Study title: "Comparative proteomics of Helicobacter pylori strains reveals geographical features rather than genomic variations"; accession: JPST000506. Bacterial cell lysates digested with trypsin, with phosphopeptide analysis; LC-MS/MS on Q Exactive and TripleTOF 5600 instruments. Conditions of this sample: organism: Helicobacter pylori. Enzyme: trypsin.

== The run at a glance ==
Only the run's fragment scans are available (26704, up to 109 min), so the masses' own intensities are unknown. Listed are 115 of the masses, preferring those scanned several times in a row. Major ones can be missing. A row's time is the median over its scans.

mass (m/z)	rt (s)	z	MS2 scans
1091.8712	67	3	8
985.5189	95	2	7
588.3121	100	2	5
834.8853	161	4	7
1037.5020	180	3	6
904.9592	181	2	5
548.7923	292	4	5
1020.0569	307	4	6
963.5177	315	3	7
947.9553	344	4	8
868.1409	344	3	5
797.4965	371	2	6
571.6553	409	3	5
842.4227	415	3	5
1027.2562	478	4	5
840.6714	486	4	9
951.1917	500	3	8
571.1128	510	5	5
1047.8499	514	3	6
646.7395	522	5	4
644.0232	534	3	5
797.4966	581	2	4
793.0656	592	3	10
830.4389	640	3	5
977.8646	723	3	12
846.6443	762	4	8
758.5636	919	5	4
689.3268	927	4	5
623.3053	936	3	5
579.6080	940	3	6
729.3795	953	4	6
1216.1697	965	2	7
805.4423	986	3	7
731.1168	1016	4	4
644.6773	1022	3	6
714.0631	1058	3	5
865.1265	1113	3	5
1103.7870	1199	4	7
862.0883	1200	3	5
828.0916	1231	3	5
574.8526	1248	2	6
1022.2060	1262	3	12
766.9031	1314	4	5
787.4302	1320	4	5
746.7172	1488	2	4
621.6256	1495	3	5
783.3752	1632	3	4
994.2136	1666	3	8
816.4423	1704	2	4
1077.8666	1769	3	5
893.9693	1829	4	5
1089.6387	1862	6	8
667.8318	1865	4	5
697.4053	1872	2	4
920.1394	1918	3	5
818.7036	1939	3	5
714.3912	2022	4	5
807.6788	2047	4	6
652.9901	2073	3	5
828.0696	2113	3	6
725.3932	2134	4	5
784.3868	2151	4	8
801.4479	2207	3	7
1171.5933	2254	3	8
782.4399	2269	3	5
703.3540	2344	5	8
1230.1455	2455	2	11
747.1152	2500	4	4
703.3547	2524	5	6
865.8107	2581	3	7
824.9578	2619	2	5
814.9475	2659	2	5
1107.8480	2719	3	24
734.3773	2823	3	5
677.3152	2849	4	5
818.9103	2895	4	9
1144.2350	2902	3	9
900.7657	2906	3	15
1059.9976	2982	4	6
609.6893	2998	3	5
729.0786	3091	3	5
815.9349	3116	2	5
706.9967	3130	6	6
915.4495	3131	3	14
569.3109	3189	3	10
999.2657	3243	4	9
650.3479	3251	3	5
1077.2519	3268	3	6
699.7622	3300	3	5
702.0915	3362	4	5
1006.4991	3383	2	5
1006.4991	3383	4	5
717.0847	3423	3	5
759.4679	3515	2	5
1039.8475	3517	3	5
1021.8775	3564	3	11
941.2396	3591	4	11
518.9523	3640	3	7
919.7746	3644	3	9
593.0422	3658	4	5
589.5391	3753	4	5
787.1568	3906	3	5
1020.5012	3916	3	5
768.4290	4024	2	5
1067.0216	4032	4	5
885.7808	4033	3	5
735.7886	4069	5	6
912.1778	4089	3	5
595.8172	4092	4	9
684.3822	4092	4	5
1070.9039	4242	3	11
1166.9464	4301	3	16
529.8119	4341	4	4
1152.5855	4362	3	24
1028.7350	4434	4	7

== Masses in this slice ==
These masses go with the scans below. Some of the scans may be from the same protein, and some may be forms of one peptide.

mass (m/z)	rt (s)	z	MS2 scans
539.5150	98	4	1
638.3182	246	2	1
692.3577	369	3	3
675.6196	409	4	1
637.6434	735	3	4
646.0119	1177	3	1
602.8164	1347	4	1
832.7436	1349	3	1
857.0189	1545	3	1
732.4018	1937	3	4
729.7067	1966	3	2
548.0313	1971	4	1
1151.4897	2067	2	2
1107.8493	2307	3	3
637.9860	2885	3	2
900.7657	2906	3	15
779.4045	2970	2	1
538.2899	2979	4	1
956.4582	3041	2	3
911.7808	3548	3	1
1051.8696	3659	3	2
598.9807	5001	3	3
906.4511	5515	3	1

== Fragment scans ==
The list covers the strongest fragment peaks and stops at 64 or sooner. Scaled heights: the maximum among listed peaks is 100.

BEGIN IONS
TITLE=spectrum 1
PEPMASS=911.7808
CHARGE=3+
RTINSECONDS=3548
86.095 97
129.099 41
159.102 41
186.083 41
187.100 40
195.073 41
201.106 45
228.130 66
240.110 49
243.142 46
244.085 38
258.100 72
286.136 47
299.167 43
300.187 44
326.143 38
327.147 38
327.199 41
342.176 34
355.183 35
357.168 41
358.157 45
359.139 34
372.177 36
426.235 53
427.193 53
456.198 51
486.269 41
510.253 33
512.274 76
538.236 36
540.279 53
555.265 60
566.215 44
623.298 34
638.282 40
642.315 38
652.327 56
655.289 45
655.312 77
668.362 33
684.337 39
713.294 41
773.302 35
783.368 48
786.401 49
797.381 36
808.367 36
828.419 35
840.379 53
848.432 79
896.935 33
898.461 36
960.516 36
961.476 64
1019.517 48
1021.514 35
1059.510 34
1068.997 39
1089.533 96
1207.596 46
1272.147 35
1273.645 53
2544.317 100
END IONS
Assignment: SVLNAIDEVINDGIIHDEYDIM(+15.99)TK (60%)
Source protein: Type II restriction endonuclease (NCTC13338_00442, A0A377IPS1), if the peptide is right
Ions assigned: {"86.095": "immonium L/I", "300.187": "b3", "623.298": "y5", "783.368": "y13++", "840.379": "y14++", "896.935": "y15++"}

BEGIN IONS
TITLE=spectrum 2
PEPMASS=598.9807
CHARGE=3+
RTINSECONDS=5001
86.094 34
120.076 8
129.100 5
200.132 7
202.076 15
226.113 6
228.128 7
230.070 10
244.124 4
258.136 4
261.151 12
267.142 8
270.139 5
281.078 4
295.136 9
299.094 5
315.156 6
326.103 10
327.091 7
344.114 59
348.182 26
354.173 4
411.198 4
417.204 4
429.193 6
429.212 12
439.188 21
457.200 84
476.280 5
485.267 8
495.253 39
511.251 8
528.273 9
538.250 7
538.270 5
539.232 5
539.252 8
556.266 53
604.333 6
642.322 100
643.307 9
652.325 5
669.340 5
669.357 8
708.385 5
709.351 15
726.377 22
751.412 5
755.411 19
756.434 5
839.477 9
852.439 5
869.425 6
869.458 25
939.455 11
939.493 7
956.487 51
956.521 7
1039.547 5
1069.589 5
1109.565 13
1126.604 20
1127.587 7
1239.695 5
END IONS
Assignment: not identified

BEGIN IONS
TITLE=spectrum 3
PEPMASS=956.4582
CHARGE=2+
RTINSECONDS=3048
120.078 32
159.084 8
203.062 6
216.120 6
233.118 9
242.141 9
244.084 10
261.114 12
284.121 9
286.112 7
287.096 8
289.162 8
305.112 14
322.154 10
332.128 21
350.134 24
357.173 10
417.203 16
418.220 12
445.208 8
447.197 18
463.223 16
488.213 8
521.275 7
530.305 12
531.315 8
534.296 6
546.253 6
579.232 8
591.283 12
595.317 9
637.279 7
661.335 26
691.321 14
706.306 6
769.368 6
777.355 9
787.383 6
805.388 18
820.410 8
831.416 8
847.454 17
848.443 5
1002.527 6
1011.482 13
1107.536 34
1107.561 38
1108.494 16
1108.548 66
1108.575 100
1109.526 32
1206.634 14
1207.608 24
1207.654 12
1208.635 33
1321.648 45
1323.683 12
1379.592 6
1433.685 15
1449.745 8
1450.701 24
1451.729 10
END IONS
Assignment: N(+0.98)SFLQDVPYWMLQNR (98%)
Source protein: Superficial protein (hps, Q9ZBD3)
Ions assigned: {"120.078": "immonium F", "289.162": "y2", "332.128": "b3-H2O", "350.134": "b3", "445.208": "b4-H2O", "463.223": "b4", "530.305": "y4", "591.283": "b5", "661.335": "y5", "706.306": "b6", "805.388": "b7", "1107.536": "y8", "1321.648": "y10"}

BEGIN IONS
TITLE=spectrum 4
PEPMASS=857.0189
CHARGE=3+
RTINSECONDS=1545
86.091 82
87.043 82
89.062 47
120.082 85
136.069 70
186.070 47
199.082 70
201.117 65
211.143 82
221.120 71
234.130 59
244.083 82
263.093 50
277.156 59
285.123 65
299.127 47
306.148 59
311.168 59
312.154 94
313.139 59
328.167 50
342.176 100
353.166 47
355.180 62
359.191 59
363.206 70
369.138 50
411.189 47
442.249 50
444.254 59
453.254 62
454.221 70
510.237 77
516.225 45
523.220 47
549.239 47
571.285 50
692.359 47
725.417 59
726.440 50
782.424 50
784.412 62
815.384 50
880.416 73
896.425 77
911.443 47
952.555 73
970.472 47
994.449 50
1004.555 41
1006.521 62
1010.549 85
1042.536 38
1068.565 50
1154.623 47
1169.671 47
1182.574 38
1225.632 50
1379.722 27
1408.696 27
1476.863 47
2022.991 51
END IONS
Assignment: no peptide assigned

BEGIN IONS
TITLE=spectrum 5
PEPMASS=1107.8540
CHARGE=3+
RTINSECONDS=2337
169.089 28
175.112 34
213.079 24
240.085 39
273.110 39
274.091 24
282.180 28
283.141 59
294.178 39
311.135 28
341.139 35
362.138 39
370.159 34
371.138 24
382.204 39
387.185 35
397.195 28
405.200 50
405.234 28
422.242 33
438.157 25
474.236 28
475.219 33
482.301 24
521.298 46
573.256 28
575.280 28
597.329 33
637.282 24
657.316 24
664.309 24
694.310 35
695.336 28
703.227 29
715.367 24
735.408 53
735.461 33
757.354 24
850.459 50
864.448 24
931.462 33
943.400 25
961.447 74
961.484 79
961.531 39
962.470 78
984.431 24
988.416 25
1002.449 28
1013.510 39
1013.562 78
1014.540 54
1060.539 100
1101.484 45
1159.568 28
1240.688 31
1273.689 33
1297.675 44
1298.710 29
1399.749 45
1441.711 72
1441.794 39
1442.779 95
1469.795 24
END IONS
Assignment: GADGSSMDPALVTDGESYVATGNIYDTLVQFK (60%)
Source protein: ABC transporter substrate-binding protein (F7218_00975, A0A7K1NYG6), if the peptide is right
Ions assigned: {"294.178": "y2", "422.242": "y3", "521.298": "y4", "703.227": "b8-H2O", "850.459": "y7", "1013.510": "y8", "1101.484": "b12", "1297.675": "y11"}

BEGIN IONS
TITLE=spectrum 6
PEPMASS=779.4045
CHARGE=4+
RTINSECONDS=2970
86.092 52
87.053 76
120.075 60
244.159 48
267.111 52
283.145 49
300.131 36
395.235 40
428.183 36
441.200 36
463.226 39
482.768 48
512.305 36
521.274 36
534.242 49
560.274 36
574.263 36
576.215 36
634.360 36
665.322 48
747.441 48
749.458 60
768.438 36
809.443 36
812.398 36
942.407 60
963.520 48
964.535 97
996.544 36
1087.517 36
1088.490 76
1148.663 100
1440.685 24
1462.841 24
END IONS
Assignment: no confident match

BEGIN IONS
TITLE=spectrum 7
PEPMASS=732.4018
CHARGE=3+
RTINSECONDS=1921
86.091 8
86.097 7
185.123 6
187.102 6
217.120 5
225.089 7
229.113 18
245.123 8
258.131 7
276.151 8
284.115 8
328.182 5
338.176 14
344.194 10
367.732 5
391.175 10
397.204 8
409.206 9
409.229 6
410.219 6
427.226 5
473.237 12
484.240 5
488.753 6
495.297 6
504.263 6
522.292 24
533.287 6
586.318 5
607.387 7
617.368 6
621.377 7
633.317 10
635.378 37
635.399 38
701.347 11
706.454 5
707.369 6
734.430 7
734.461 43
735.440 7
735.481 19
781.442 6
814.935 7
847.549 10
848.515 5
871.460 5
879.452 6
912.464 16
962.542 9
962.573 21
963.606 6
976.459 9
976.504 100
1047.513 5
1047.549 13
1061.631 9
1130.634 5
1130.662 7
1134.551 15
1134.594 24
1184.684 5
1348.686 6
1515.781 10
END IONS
Assignment: SHIALLVLDVSAPFVELDEK (99%)
Source protein: GTPase Der (der, Q9ZL09)
Ions assigned: {"86.097": "immonium L/I", "276.151": "y2", "338.176": "b3", "344.194": "PFV internal", "367.732": "b7++", "391.175": "y3", "473.237": "PFVE internal", "488.753": "y8++", "504.263": "y4", "617.368": "b6-H2O", "633.317": "y5", "635.378": "b6", "701.347": "PFVELD internal", "734.461": "b7", "847.549": "b8", "879.452": "y7", "962.573": "b9", "976.504": "y8", "1047.549": "y9", "1061.631": "b10", "1130.662": "b11-H2O", "1134.551": "y10", "1348.686": "y12"}

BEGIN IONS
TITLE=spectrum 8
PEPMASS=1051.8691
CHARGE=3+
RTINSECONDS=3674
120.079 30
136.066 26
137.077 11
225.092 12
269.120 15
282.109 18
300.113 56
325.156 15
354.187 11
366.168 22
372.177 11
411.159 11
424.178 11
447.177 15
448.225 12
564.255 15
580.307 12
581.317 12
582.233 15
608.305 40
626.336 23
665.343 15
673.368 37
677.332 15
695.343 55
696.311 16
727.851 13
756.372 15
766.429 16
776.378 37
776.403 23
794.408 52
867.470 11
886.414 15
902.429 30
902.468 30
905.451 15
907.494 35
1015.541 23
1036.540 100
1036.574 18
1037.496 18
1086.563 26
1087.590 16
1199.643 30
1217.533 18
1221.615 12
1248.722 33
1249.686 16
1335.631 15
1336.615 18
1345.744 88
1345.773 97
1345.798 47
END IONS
Assignment: IEEVHSVLEPSDFYYPPNGLFFEIALK (90%)
Source protein: Replicative DNA helicase DnaB (dnaB, O25916)
Ions assigned: {"120.079": "immonium F", "372.177": "b3", "580.307": "a5", "608.305": "b5", "626.336": "PPNGLF internal", "673.368": "y12++", "677.332": "b6-H2O", "695.343": "b6", "776.403": "b7-H2O", "794.408": "b7", "907.494": "b8", "1036.540": "b9", "1221.615": "y21-NH3++", "1248.722": "y11", "1335.631": "b12", "1345.744": "y12"}

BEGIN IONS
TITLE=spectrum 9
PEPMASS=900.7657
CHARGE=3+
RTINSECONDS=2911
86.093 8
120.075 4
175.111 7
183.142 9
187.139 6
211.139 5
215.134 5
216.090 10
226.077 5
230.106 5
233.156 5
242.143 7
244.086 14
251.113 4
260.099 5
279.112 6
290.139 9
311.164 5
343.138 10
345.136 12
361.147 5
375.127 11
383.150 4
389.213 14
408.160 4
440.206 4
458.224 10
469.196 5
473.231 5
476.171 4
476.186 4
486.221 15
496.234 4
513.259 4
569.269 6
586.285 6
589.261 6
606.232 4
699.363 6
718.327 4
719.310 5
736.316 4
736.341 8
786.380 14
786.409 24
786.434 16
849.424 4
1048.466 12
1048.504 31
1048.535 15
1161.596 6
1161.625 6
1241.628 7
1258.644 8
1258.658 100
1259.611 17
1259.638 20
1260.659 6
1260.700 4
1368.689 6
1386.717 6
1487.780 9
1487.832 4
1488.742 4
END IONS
Assignment: ITNEMFIQM(+57.02)TQPIFDSLMNVDR (15%); or ITNEMFIQMTQPIFDSLM(+57.02)NVDR (15%); or ITNEMFIQMTQPIFD(+57.02)SLMNVDR (10%)
The peaks do not settle the modification site.
Source protein: Superficial protein (hps, Q9ZBD3), if the peptide is right
Ions assigned, taking the likeliest candidate: {"389.213": "y3", "440.206": "b4-H2O", "458.224": "b4", "486.221": "y4-NH3", "589.261": "b5", "718.327": "b6-H2O", "719.310": "b6-NH3", "736.341": "b6", "849.424": "b7"}

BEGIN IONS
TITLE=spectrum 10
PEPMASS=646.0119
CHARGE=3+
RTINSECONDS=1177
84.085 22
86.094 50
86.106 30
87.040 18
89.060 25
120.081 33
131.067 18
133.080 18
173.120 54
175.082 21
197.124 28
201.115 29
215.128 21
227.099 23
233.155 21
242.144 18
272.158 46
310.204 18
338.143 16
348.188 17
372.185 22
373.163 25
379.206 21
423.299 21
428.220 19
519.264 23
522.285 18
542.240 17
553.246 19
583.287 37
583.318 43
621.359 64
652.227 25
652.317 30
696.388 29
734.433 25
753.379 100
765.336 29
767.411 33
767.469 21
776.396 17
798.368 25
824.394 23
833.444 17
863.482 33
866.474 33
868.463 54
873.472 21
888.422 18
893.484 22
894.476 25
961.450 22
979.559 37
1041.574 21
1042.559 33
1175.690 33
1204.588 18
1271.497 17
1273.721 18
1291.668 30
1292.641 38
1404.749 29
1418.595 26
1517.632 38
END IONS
Assignment: SLALFLSYFSNKYNIR (90%)
Source protein: Outer membrane beta-barrel protein HofD (B0X41_07110, A0AB36KAJ1)
Ions assigned: {"86.094": "immonium L/I", "120.081": "immonium F", "272.158": "b3", "348.188": "FLS internal", "767.411": "y12-H2O++", "776.396": "y12++", "868.463": "y14++", "894.476": "y7", "1042.559": "b9", "1204.588": "y9", "1291.668": "y10", "1404.749": "y11"}

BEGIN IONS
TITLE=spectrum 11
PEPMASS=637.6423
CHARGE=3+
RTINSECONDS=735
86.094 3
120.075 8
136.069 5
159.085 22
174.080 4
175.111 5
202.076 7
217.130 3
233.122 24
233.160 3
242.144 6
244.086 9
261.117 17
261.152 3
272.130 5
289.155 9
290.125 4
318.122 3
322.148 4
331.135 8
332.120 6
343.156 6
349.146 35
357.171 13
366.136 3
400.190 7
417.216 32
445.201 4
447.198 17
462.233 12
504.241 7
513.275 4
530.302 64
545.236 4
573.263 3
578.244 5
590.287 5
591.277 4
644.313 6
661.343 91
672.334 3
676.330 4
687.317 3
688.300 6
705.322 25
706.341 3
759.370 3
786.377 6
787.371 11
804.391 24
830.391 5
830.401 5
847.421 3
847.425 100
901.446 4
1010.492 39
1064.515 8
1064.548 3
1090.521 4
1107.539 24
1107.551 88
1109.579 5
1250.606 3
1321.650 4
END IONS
Against scan 3, this peptide measures about 1.00 Da lighter. The peaks in common include scan 3's y4, y5, y8 and y10. Shifted by that mass: scan 3's b3 to 349.146, b4 to 462.233, b5 to 590.287, b6 to 705.322, b7 to 804.391.
Assignment: NSFLQDVPYWMLQNR (99%)
Source protein: Superficial protein (hps, Q9ZBD3)
Ions assigned: {"86.094": "immonium L/I", "272.130": "y2-NH3", "331.135": "b3-H2O", "332.120": "b3-NH3", "349.146": "b3", "400.190": "y3-NH3", "417.216": "y3", "445.201": "b4-NH3", "462.233": "b4", "513.275": "y4-NH3", "530.302": "y4", "573.263": "b5-NH3", "578.244": "PYWM internal", "590.287": "b5", "644.313": "y5-NH3", "661.343": "y5", "687.317": "b6-H2O", "688.300": "b6-NH3", "705.322": "b6", "786.377": "b7-H2O", "787.371": "b7-NH3", "804.391": "b7", "830.401": "y6-NH3", "847.425": "y6", "901.446": "b8", "1010.492": "y7", "1064.515": "b9", "1090.521": "y8-NH3", "1107.539": "y8", "1250.606": "b10", "1321.650": "y10"}

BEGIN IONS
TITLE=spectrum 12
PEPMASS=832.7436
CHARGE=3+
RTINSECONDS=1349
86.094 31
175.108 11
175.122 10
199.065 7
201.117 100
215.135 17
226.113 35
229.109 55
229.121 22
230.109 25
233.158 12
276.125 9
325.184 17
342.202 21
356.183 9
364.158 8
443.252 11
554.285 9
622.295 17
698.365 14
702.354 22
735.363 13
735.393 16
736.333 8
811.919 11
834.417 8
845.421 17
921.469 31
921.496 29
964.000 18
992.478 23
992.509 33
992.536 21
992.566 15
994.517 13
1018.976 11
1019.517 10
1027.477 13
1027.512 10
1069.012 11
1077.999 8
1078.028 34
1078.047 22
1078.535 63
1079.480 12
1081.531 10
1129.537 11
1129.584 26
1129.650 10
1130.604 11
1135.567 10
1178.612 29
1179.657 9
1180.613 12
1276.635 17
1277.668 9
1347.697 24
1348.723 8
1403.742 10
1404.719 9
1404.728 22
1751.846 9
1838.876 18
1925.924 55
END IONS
Assignment: DLITQSSEFQAFHASVLNAFDR (99%)
Source protein: site-specific DNA-methyltransferase (adenine-specific) (HGK51_07420, A0ABD7CEG4)
Ions assigned: {"86.094": "immonium L/I", "175.122": "y1", "229.121": "b2", "342.202": "b3", "443.252": "b4", "554.285": "b5-NH3", "622.295": "y5", "735.393": "y6", "811.919": "y14++", "921.469": "y8", "992.509": "y9", "1018.976": "y18-NH3++", "1027.477": "y18++", "1069.012": "y19-H2O++", "1078.028": "y19++", "1078.535": "y19++ iso1", "1129.584": "y10", "1276.635": "y11", "1347.697": "y12", "1751.846": "y15", "1838.876": "y16", "1925.924": "y17"}

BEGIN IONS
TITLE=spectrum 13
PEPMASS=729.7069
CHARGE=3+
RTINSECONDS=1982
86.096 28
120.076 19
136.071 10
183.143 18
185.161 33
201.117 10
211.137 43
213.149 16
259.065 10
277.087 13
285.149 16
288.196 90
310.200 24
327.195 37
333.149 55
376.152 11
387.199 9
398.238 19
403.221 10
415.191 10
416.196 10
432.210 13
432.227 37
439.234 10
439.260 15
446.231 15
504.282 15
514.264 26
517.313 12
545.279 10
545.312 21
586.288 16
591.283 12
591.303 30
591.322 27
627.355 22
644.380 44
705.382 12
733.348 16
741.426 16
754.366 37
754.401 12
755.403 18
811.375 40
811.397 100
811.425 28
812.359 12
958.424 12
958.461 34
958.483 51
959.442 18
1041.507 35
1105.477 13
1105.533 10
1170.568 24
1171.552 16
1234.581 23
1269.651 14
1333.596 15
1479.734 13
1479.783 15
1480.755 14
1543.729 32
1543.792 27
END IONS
Assignment: IVNAFVPLVEM(+15.99)FGYSTDLR (99%)
Source protein: Elongation factor G (fusA, P56002)
Ions assigned: {"86.096": "immonium L/I", "185.161": "a2", "376.152": "VEM(+15.99) internal", "398.238": "b4", "504.282": "y4", "517.313": "a5", "545.312": "b5", "586.288": "PLVEM(+15.99) internal", "591.303": "y5", "627.355": "b6-NH3", "644.380": "b6", "741.426": "b7", "754.366": "y6", "811.397": "y7", "958.461": "y8", "1105.477": "y9", "1333.596": "y11", "1479.734": "y13-CH4SO", "1543.729": "y13"}

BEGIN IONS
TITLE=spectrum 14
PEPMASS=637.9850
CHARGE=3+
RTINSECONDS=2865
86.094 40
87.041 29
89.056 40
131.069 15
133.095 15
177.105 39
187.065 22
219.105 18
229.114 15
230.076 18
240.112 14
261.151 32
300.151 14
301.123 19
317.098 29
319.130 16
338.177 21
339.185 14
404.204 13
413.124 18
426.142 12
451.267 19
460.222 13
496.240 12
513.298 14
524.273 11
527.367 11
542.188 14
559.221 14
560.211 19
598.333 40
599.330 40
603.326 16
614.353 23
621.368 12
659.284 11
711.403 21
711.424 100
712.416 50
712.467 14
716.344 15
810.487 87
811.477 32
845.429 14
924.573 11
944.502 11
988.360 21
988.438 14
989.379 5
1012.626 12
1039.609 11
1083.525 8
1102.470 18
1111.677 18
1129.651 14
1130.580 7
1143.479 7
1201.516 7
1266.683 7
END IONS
Assignment: DSGGIEQDADIVLFLYR with an M+1 precursor (50%); or DSGGIEQ(+0.98)DADIVLFLYR (30%)
The 1 Da shift has two readings: isotope or deamidation.
Source protein: Replicative DNA helicase DnaB (dnaB, O25916), if the peptide is right
Ions assigned, taking the likeliest candidate: {"86.094": "immonium L/I", "338.177": "y2", "451.267": "y3", "598.333": "y4", "711.424": "y5", "810.487": "y6"}

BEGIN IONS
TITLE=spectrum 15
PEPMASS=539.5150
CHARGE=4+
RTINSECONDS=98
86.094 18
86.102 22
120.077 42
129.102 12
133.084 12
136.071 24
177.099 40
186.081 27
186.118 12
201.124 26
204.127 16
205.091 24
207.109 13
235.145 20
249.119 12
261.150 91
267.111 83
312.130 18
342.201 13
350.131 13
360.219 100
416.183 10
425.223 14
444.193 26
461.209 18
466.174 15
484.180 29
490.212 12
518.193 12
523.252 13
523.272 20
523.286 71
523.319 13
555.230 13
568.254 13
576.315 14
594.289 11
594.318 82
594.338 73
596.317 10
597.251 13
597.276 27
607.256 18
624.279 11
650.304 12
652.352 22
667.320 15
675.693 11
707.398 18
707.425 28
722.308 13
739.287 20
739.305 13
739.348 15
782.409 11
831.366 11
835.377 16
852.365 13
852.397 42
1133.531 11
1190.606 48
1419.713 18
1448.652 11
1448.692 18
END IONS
Assignment: NLDLMGFTQGLIINDDTM(+15.99)K (40%)
Source protein: Toprim domain-containing protein (HGK51_06785, A0ABD7CE93), if the peptide is right
Ions assigned: {"86.094": "immonium L/I", "129.102": "y1-H2O", "739.287": "y6", "852.365": "y7", "1190.606": "b11"}

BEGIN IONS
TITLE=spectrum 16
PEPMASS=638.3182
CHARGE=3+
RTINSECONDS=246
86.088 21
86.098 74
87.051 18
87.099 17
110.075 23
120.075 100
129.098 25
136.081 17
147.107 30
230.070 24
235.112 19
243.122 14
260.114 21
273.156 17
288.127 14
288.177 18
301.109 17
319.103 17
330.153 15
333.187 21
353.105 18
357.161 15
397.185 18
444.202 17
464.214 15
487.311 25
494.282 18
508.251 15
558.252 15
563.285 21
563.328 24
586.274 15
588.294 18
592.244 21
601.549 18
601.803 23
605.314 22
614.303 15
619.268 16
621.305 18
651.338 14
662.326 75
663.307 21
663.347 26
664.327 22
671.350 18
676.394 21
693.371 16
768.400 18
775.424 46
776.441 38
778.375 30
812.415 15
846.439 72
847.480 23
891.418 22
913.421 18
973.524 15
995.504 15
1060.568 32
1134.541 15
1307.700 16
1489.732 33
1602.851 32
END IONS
Assignment: unidentified

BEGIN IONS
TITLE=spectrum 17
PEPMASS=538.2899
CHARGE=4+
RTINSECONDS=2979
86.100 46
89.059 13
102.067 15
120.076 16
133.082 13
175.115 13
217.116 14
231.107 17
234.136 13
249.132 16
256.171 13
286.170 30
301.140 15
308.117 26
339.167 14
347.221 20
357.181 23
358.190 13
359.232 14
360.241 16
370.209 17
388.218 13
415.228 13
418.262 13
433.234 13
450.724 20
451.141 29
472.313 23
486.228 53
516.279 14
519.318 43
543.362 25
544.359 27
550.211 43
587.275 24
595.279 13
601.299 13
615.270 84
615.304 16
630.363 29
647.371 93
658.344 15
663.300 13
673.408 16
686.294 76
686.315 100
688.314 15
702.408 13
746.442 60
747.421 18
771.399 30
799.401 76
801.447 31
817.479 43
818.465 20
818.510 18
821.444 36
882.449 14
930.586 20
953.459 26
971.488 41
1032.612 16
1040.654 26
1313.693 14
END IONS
Assignment: REAEEAISAFTLAIETALSK (90%)
Source protein: a variant or close relative of DNA-binding protein HU (hup, Q9ZL08)
Ions assigned: {"217.116": "y2-NH3", "357.181": "b3", "418.262": "y4", "486.228": "b4", "519.318": "y5", "587.275": "a5", "615.270": "b5", "686.315": "b6", "771.399": "a7", "799.401": "b7"}

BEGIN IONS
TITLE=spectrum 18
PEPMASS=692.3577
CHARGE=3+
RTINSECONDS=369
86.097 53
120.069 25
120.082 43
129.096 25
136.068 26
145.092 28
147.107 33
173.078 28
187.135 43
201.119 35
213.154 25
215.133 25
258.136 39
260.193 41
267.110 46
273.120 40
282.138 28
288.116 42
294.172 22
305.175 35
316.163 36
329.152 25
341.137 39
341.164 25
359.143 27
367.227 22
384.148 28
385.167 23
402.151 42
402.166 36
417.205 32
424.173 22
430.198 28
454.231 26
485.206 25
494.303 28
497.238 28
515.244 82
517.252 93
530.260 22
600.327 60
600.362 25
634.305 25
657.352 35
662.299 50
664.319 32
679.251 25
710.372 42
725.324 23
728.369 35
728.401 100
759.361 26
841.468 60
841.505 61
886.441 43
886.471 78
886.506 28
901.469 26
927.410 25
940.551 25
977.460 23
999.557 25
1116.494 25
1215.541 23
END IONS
Assignment: (+57.02)-NTEIFPFAVLGTQPQDLK (70%)
Source protein: Acyl-[acyl-carrier-protein]--UDP-N-acetylglucosamine O-acyltransferase (lpxA, O25927), if the peptide is right
Ions assigned: {"86.097": "immonium L/I", "120.082": "immonium F", "260.193": "y2", "273.120": "b2", "316.163": "PFA internal", "384.148": "b3-H2O", "402.166": "b3", "454.231": "PQDL internal", "497.238": "b4-H2O", "515.244": "b4", "600.327": "y5", "710.372": "y6-H2O", "728.401": "y6", "759.361": "b6", "886.471": "y8", "977.460": "b8", "999.557": "y9"}

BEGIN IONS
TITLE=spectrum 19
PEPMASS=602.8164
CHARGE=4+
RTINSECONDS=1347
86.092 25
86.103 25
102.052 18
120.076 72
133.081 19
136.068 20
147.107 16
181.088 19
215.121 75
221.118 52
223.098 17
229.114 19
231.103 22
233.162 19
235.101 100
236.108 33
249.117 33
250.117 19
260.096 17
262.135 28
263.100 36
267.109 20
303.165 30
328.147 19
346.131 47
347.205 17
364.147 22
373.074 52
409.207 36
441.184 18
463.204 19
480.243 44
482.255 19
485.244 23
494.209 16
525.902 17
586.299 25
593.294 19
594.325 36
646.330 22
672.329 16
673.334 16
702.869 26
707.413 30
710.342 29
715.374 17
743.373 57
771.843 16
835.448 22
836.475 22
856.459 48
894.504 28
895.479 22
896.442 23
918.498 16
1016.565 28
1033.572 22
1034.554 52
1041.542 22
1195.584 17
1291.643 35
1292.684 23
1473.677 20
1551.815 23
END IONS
Assignment: ADERSLALFLSYFSNKYNIR with an M+1 precursor (90%)
Source protein: Outer membrane beta-barrel protein HofD (B0X41_07110, A0AB36KAJ1)
Ions assigned: {"347.205": "y5++", "646.330": "y10++", "672.329": "b6", "673.334": "b6 iso1", "702.869": "y11++", "715.374": "a7", "743.373": "b7", "856.459": "b8", "1041.542": "y8", "1291.643": "y10", "1551.815": "y12"}

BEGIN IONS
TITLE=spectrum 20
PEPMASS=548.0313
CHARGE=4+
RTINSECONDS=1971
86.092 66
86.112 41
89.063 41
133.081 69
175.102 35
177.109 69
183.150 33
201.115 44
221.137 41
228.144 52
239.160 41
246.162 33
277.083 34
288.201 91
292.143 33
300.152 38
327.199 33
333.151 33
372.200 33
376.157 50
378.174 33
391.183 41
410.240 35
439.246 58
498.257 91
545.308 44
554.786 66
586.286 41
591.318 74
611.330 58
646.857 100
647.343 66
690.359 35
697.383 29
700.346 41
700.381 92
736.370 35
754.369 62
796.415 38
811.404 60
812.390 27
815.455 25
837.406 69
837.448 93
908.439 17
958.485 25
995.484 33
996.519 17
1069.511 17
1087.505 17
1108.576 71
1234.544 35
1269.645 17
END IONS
Assignment: IVNAFVPLVEM(+15.99)FGYSTDLR with an M+2 precursor (85%)
Source protein: Elongation factor G (fusA, P56002)
Ions assigned: {"288.201": "y2", "327.199": "b3", "545.308": "b5", "591.318": "y5", "736.370": "y6-H2O", "754.369": "y6", "811.404": "y7", "1087.505": "y9-H2O", "1234.544": "y10"}

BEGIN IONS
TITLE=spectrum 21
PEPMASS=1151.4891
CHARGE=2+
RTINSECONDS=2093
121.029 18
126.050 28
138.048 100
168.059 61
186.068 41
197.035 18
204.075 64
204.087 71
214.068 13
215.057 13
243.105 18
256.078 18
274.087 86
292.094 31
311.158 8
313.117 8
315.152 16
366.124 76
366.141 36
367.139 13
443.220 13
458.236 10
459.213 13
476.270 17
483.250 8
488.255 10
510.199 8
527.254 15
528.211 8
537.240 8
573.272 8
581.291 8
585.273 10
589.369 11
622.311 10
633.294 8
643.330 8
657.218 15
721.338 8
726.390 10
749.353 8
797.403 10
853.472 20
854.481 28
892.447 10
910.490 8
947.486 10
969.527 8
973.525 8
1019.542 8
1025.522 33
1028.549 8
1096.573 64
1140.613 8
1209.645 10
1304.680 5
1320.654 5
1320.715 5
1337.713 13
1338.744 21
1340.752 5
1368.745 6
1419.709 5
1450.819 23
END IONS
Assignment: none found

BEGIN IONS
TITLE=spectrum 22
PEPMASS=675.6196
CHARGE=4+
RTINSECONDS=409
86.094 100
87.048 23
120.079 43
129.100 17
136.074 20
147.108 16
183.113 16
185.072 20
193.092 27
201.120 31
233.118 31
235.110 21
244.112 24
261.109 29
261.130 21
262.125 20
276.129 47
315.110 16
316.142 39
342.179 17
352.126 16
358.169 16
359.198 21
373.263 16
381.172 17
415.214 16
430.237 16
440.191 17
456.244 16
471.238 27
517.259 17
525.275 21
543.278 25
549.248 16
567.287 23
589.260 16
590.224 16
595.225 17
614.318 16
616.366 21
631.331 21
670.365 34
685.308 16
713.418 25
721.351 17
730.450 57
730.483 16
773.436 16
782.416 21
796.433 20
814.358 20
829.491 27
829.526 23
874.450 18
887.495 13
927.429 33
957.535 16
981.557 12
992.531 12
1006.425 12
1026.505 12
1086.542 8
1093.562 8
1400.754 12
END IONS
Assignment: SLDVQITGLPYINDNNLVNSGVILK (60%)
Source protein: LTA synthase family protein (F7218_04850, A0A7K1P0G2), if the peptide is right
Ions assigned: {"86.094": "immonium L/I", "136.074": "immonium Y", "183.113": "b2-H2O", "201.120": "b2", "342.179": "NNL internal", "415.214": "b4", "456.244": "LDVQ internal", "525.275": "b5-H2O", "543.278": "b5", "713.418": "y7-NH3", "730.450": "y7", "796.433": "b8-H2O", "829.526": "y8"}

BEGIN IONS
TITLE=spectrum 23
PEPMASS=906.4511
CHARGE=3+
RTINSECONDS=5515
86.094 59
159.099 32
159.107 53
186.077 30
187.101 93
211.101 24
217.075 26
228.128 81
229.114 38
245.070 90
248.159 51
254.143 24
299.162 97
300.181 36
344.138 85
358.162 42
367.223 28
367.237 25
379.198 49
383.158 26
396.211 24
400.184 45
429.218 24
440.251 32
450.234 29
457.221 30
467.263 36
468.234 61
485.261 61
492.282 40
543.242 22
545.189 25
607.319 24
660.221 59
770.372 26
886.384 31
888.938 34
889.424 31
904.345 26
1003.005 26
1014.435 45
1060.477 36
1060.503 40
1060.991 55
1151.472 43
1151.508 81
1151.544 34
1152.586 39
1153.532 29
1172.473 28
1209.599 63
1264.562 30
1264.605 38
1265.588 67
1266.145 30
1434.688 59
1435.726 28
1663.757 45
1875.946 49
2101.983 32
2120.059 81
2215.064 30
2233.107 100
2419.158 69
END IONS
Assignment: SVLNAIDEVINDGIIHDEYDIMTK (99%)
Source protein: Type II restriction endonuclease (NCTC13338_00442, A0A377IPS1)
Ions assigned: {"86.094": "immonium L/I", "248.159": "y2", "358.162": "IDE internal", "379.198": "y3", "400.184": "INDG internal", "467.263": "b5-H2O", "492.282": "y4", "607.319": "y5", "770.372": "y6", "888.938": "y15++", "1003.005": "y17++", "1014.435": "y8", "1060.503": "y18++", "1151.508": "y9", "1152.586": "y20++", "1209.599": "y21++", "1264.605": "y10", "1266.145": "y22++", "1434.688": "y12", "1435.726": "b14-H2O", "1663.757": "y14", "1875.946": "y16", "2101.983": "y18-H2O", "2215.064": "y19-H2O", "2233.107": "y19"}

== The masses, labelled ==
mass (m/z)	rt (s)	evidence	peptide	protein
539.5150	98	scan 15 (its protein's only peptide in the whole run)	NLDLMGFTQGLIINDDTM(+15.99)K (only a guess)	Toprim domain-containing protein (A0ABD7CE93), if the peptide is right (rests on one peptide)
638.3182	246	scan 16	no label	-
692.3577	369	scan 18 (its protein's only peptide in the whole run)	(+57.02)-NTEIFPFAVLGTQPQDLK (uncertain)	lpxA, if the peptide is right (rests on one peptide)
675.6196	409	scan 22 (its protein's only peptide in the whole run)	SLDVQITGLPYINDNNLVNSGVILK (uncertain)	LTA synthase family protein (A0A7K1P0G2), if the peptide is right (rests on one peptide)
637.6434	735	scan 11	NSFLQDVPYWMLQNR	hps
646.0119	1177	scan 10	SLALFLSYFSNKYNIR	Outer membrane beta-barrel protein HofD (A0AB36KAJ1)
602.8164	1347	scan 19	ADERSLALFLSYFSNKYNIR with an M+1 precursor	Outer membrane beta-barrel protein HofD (A0AB36KAJ1)
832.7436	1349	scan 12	DLITQSSEFQAFHASVLNAFDR	site-specific DNA-methyltransferase (adenine-specific) (A0ABD7CEG4)
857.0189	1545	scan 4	no label	-
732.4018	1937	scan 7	SHIALLVLDVSAPFVELDEK	der
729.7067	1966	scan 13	IVNAFVPLVEM(+15.99)FGYSTDLR	fusA
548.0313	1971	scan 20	IVNAFVPLVEM(+15.99)FGYSTDLR with an M+2 precursor	fusA
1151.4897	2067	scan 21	no label	-
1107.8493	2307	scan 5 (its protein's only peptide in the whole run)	GADGSSMDPALVTDGESYVATGNIYDTLVQFK (uncertain)	ABC transporter substrate-binding protein (A0A7K1NYG6), if the peptide is right (rests on one peptide)
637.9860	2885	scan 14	DSGGIEQDADIVLFLYR with an M+1 precursor (only a guess)	dnaB, if the peptide is right
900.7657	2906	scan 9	ITNEMFIQM(+57.02)TQPIFDSLMNVDR (only a guess)	hps, if the peptide is right
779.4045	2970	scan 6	no label	-
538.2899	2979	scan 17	REAEEAISAFTLAIETALSK	a variant or close relative of hup
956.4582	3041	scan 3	N(+0.98)SFLQDVPYWMLQNR	hps
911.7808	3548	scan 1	SVLNAIDEVINDGIIHDEYDIM(+15.99)TK (uncertain)	Type II restriction endonuclease (A0A377IPS1), if the peptide is right
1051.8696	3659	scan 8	IEEVHSVLEPSDFYYPPNGLFFEIALK	dnaB
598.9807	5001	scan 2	no label	-
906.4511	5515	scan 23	SVLNAIDEVINDGIIHDEYDIMTK	Type II restriction endonuclease (A0A377IPS1)

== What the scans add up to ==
- Scans 10 and 19: 2 peptides of Outer membrane beta-barrel protein HofD (B0X41_07110, A0AB36KAJ1). These scans cover residues 403-422 of its 481 residues.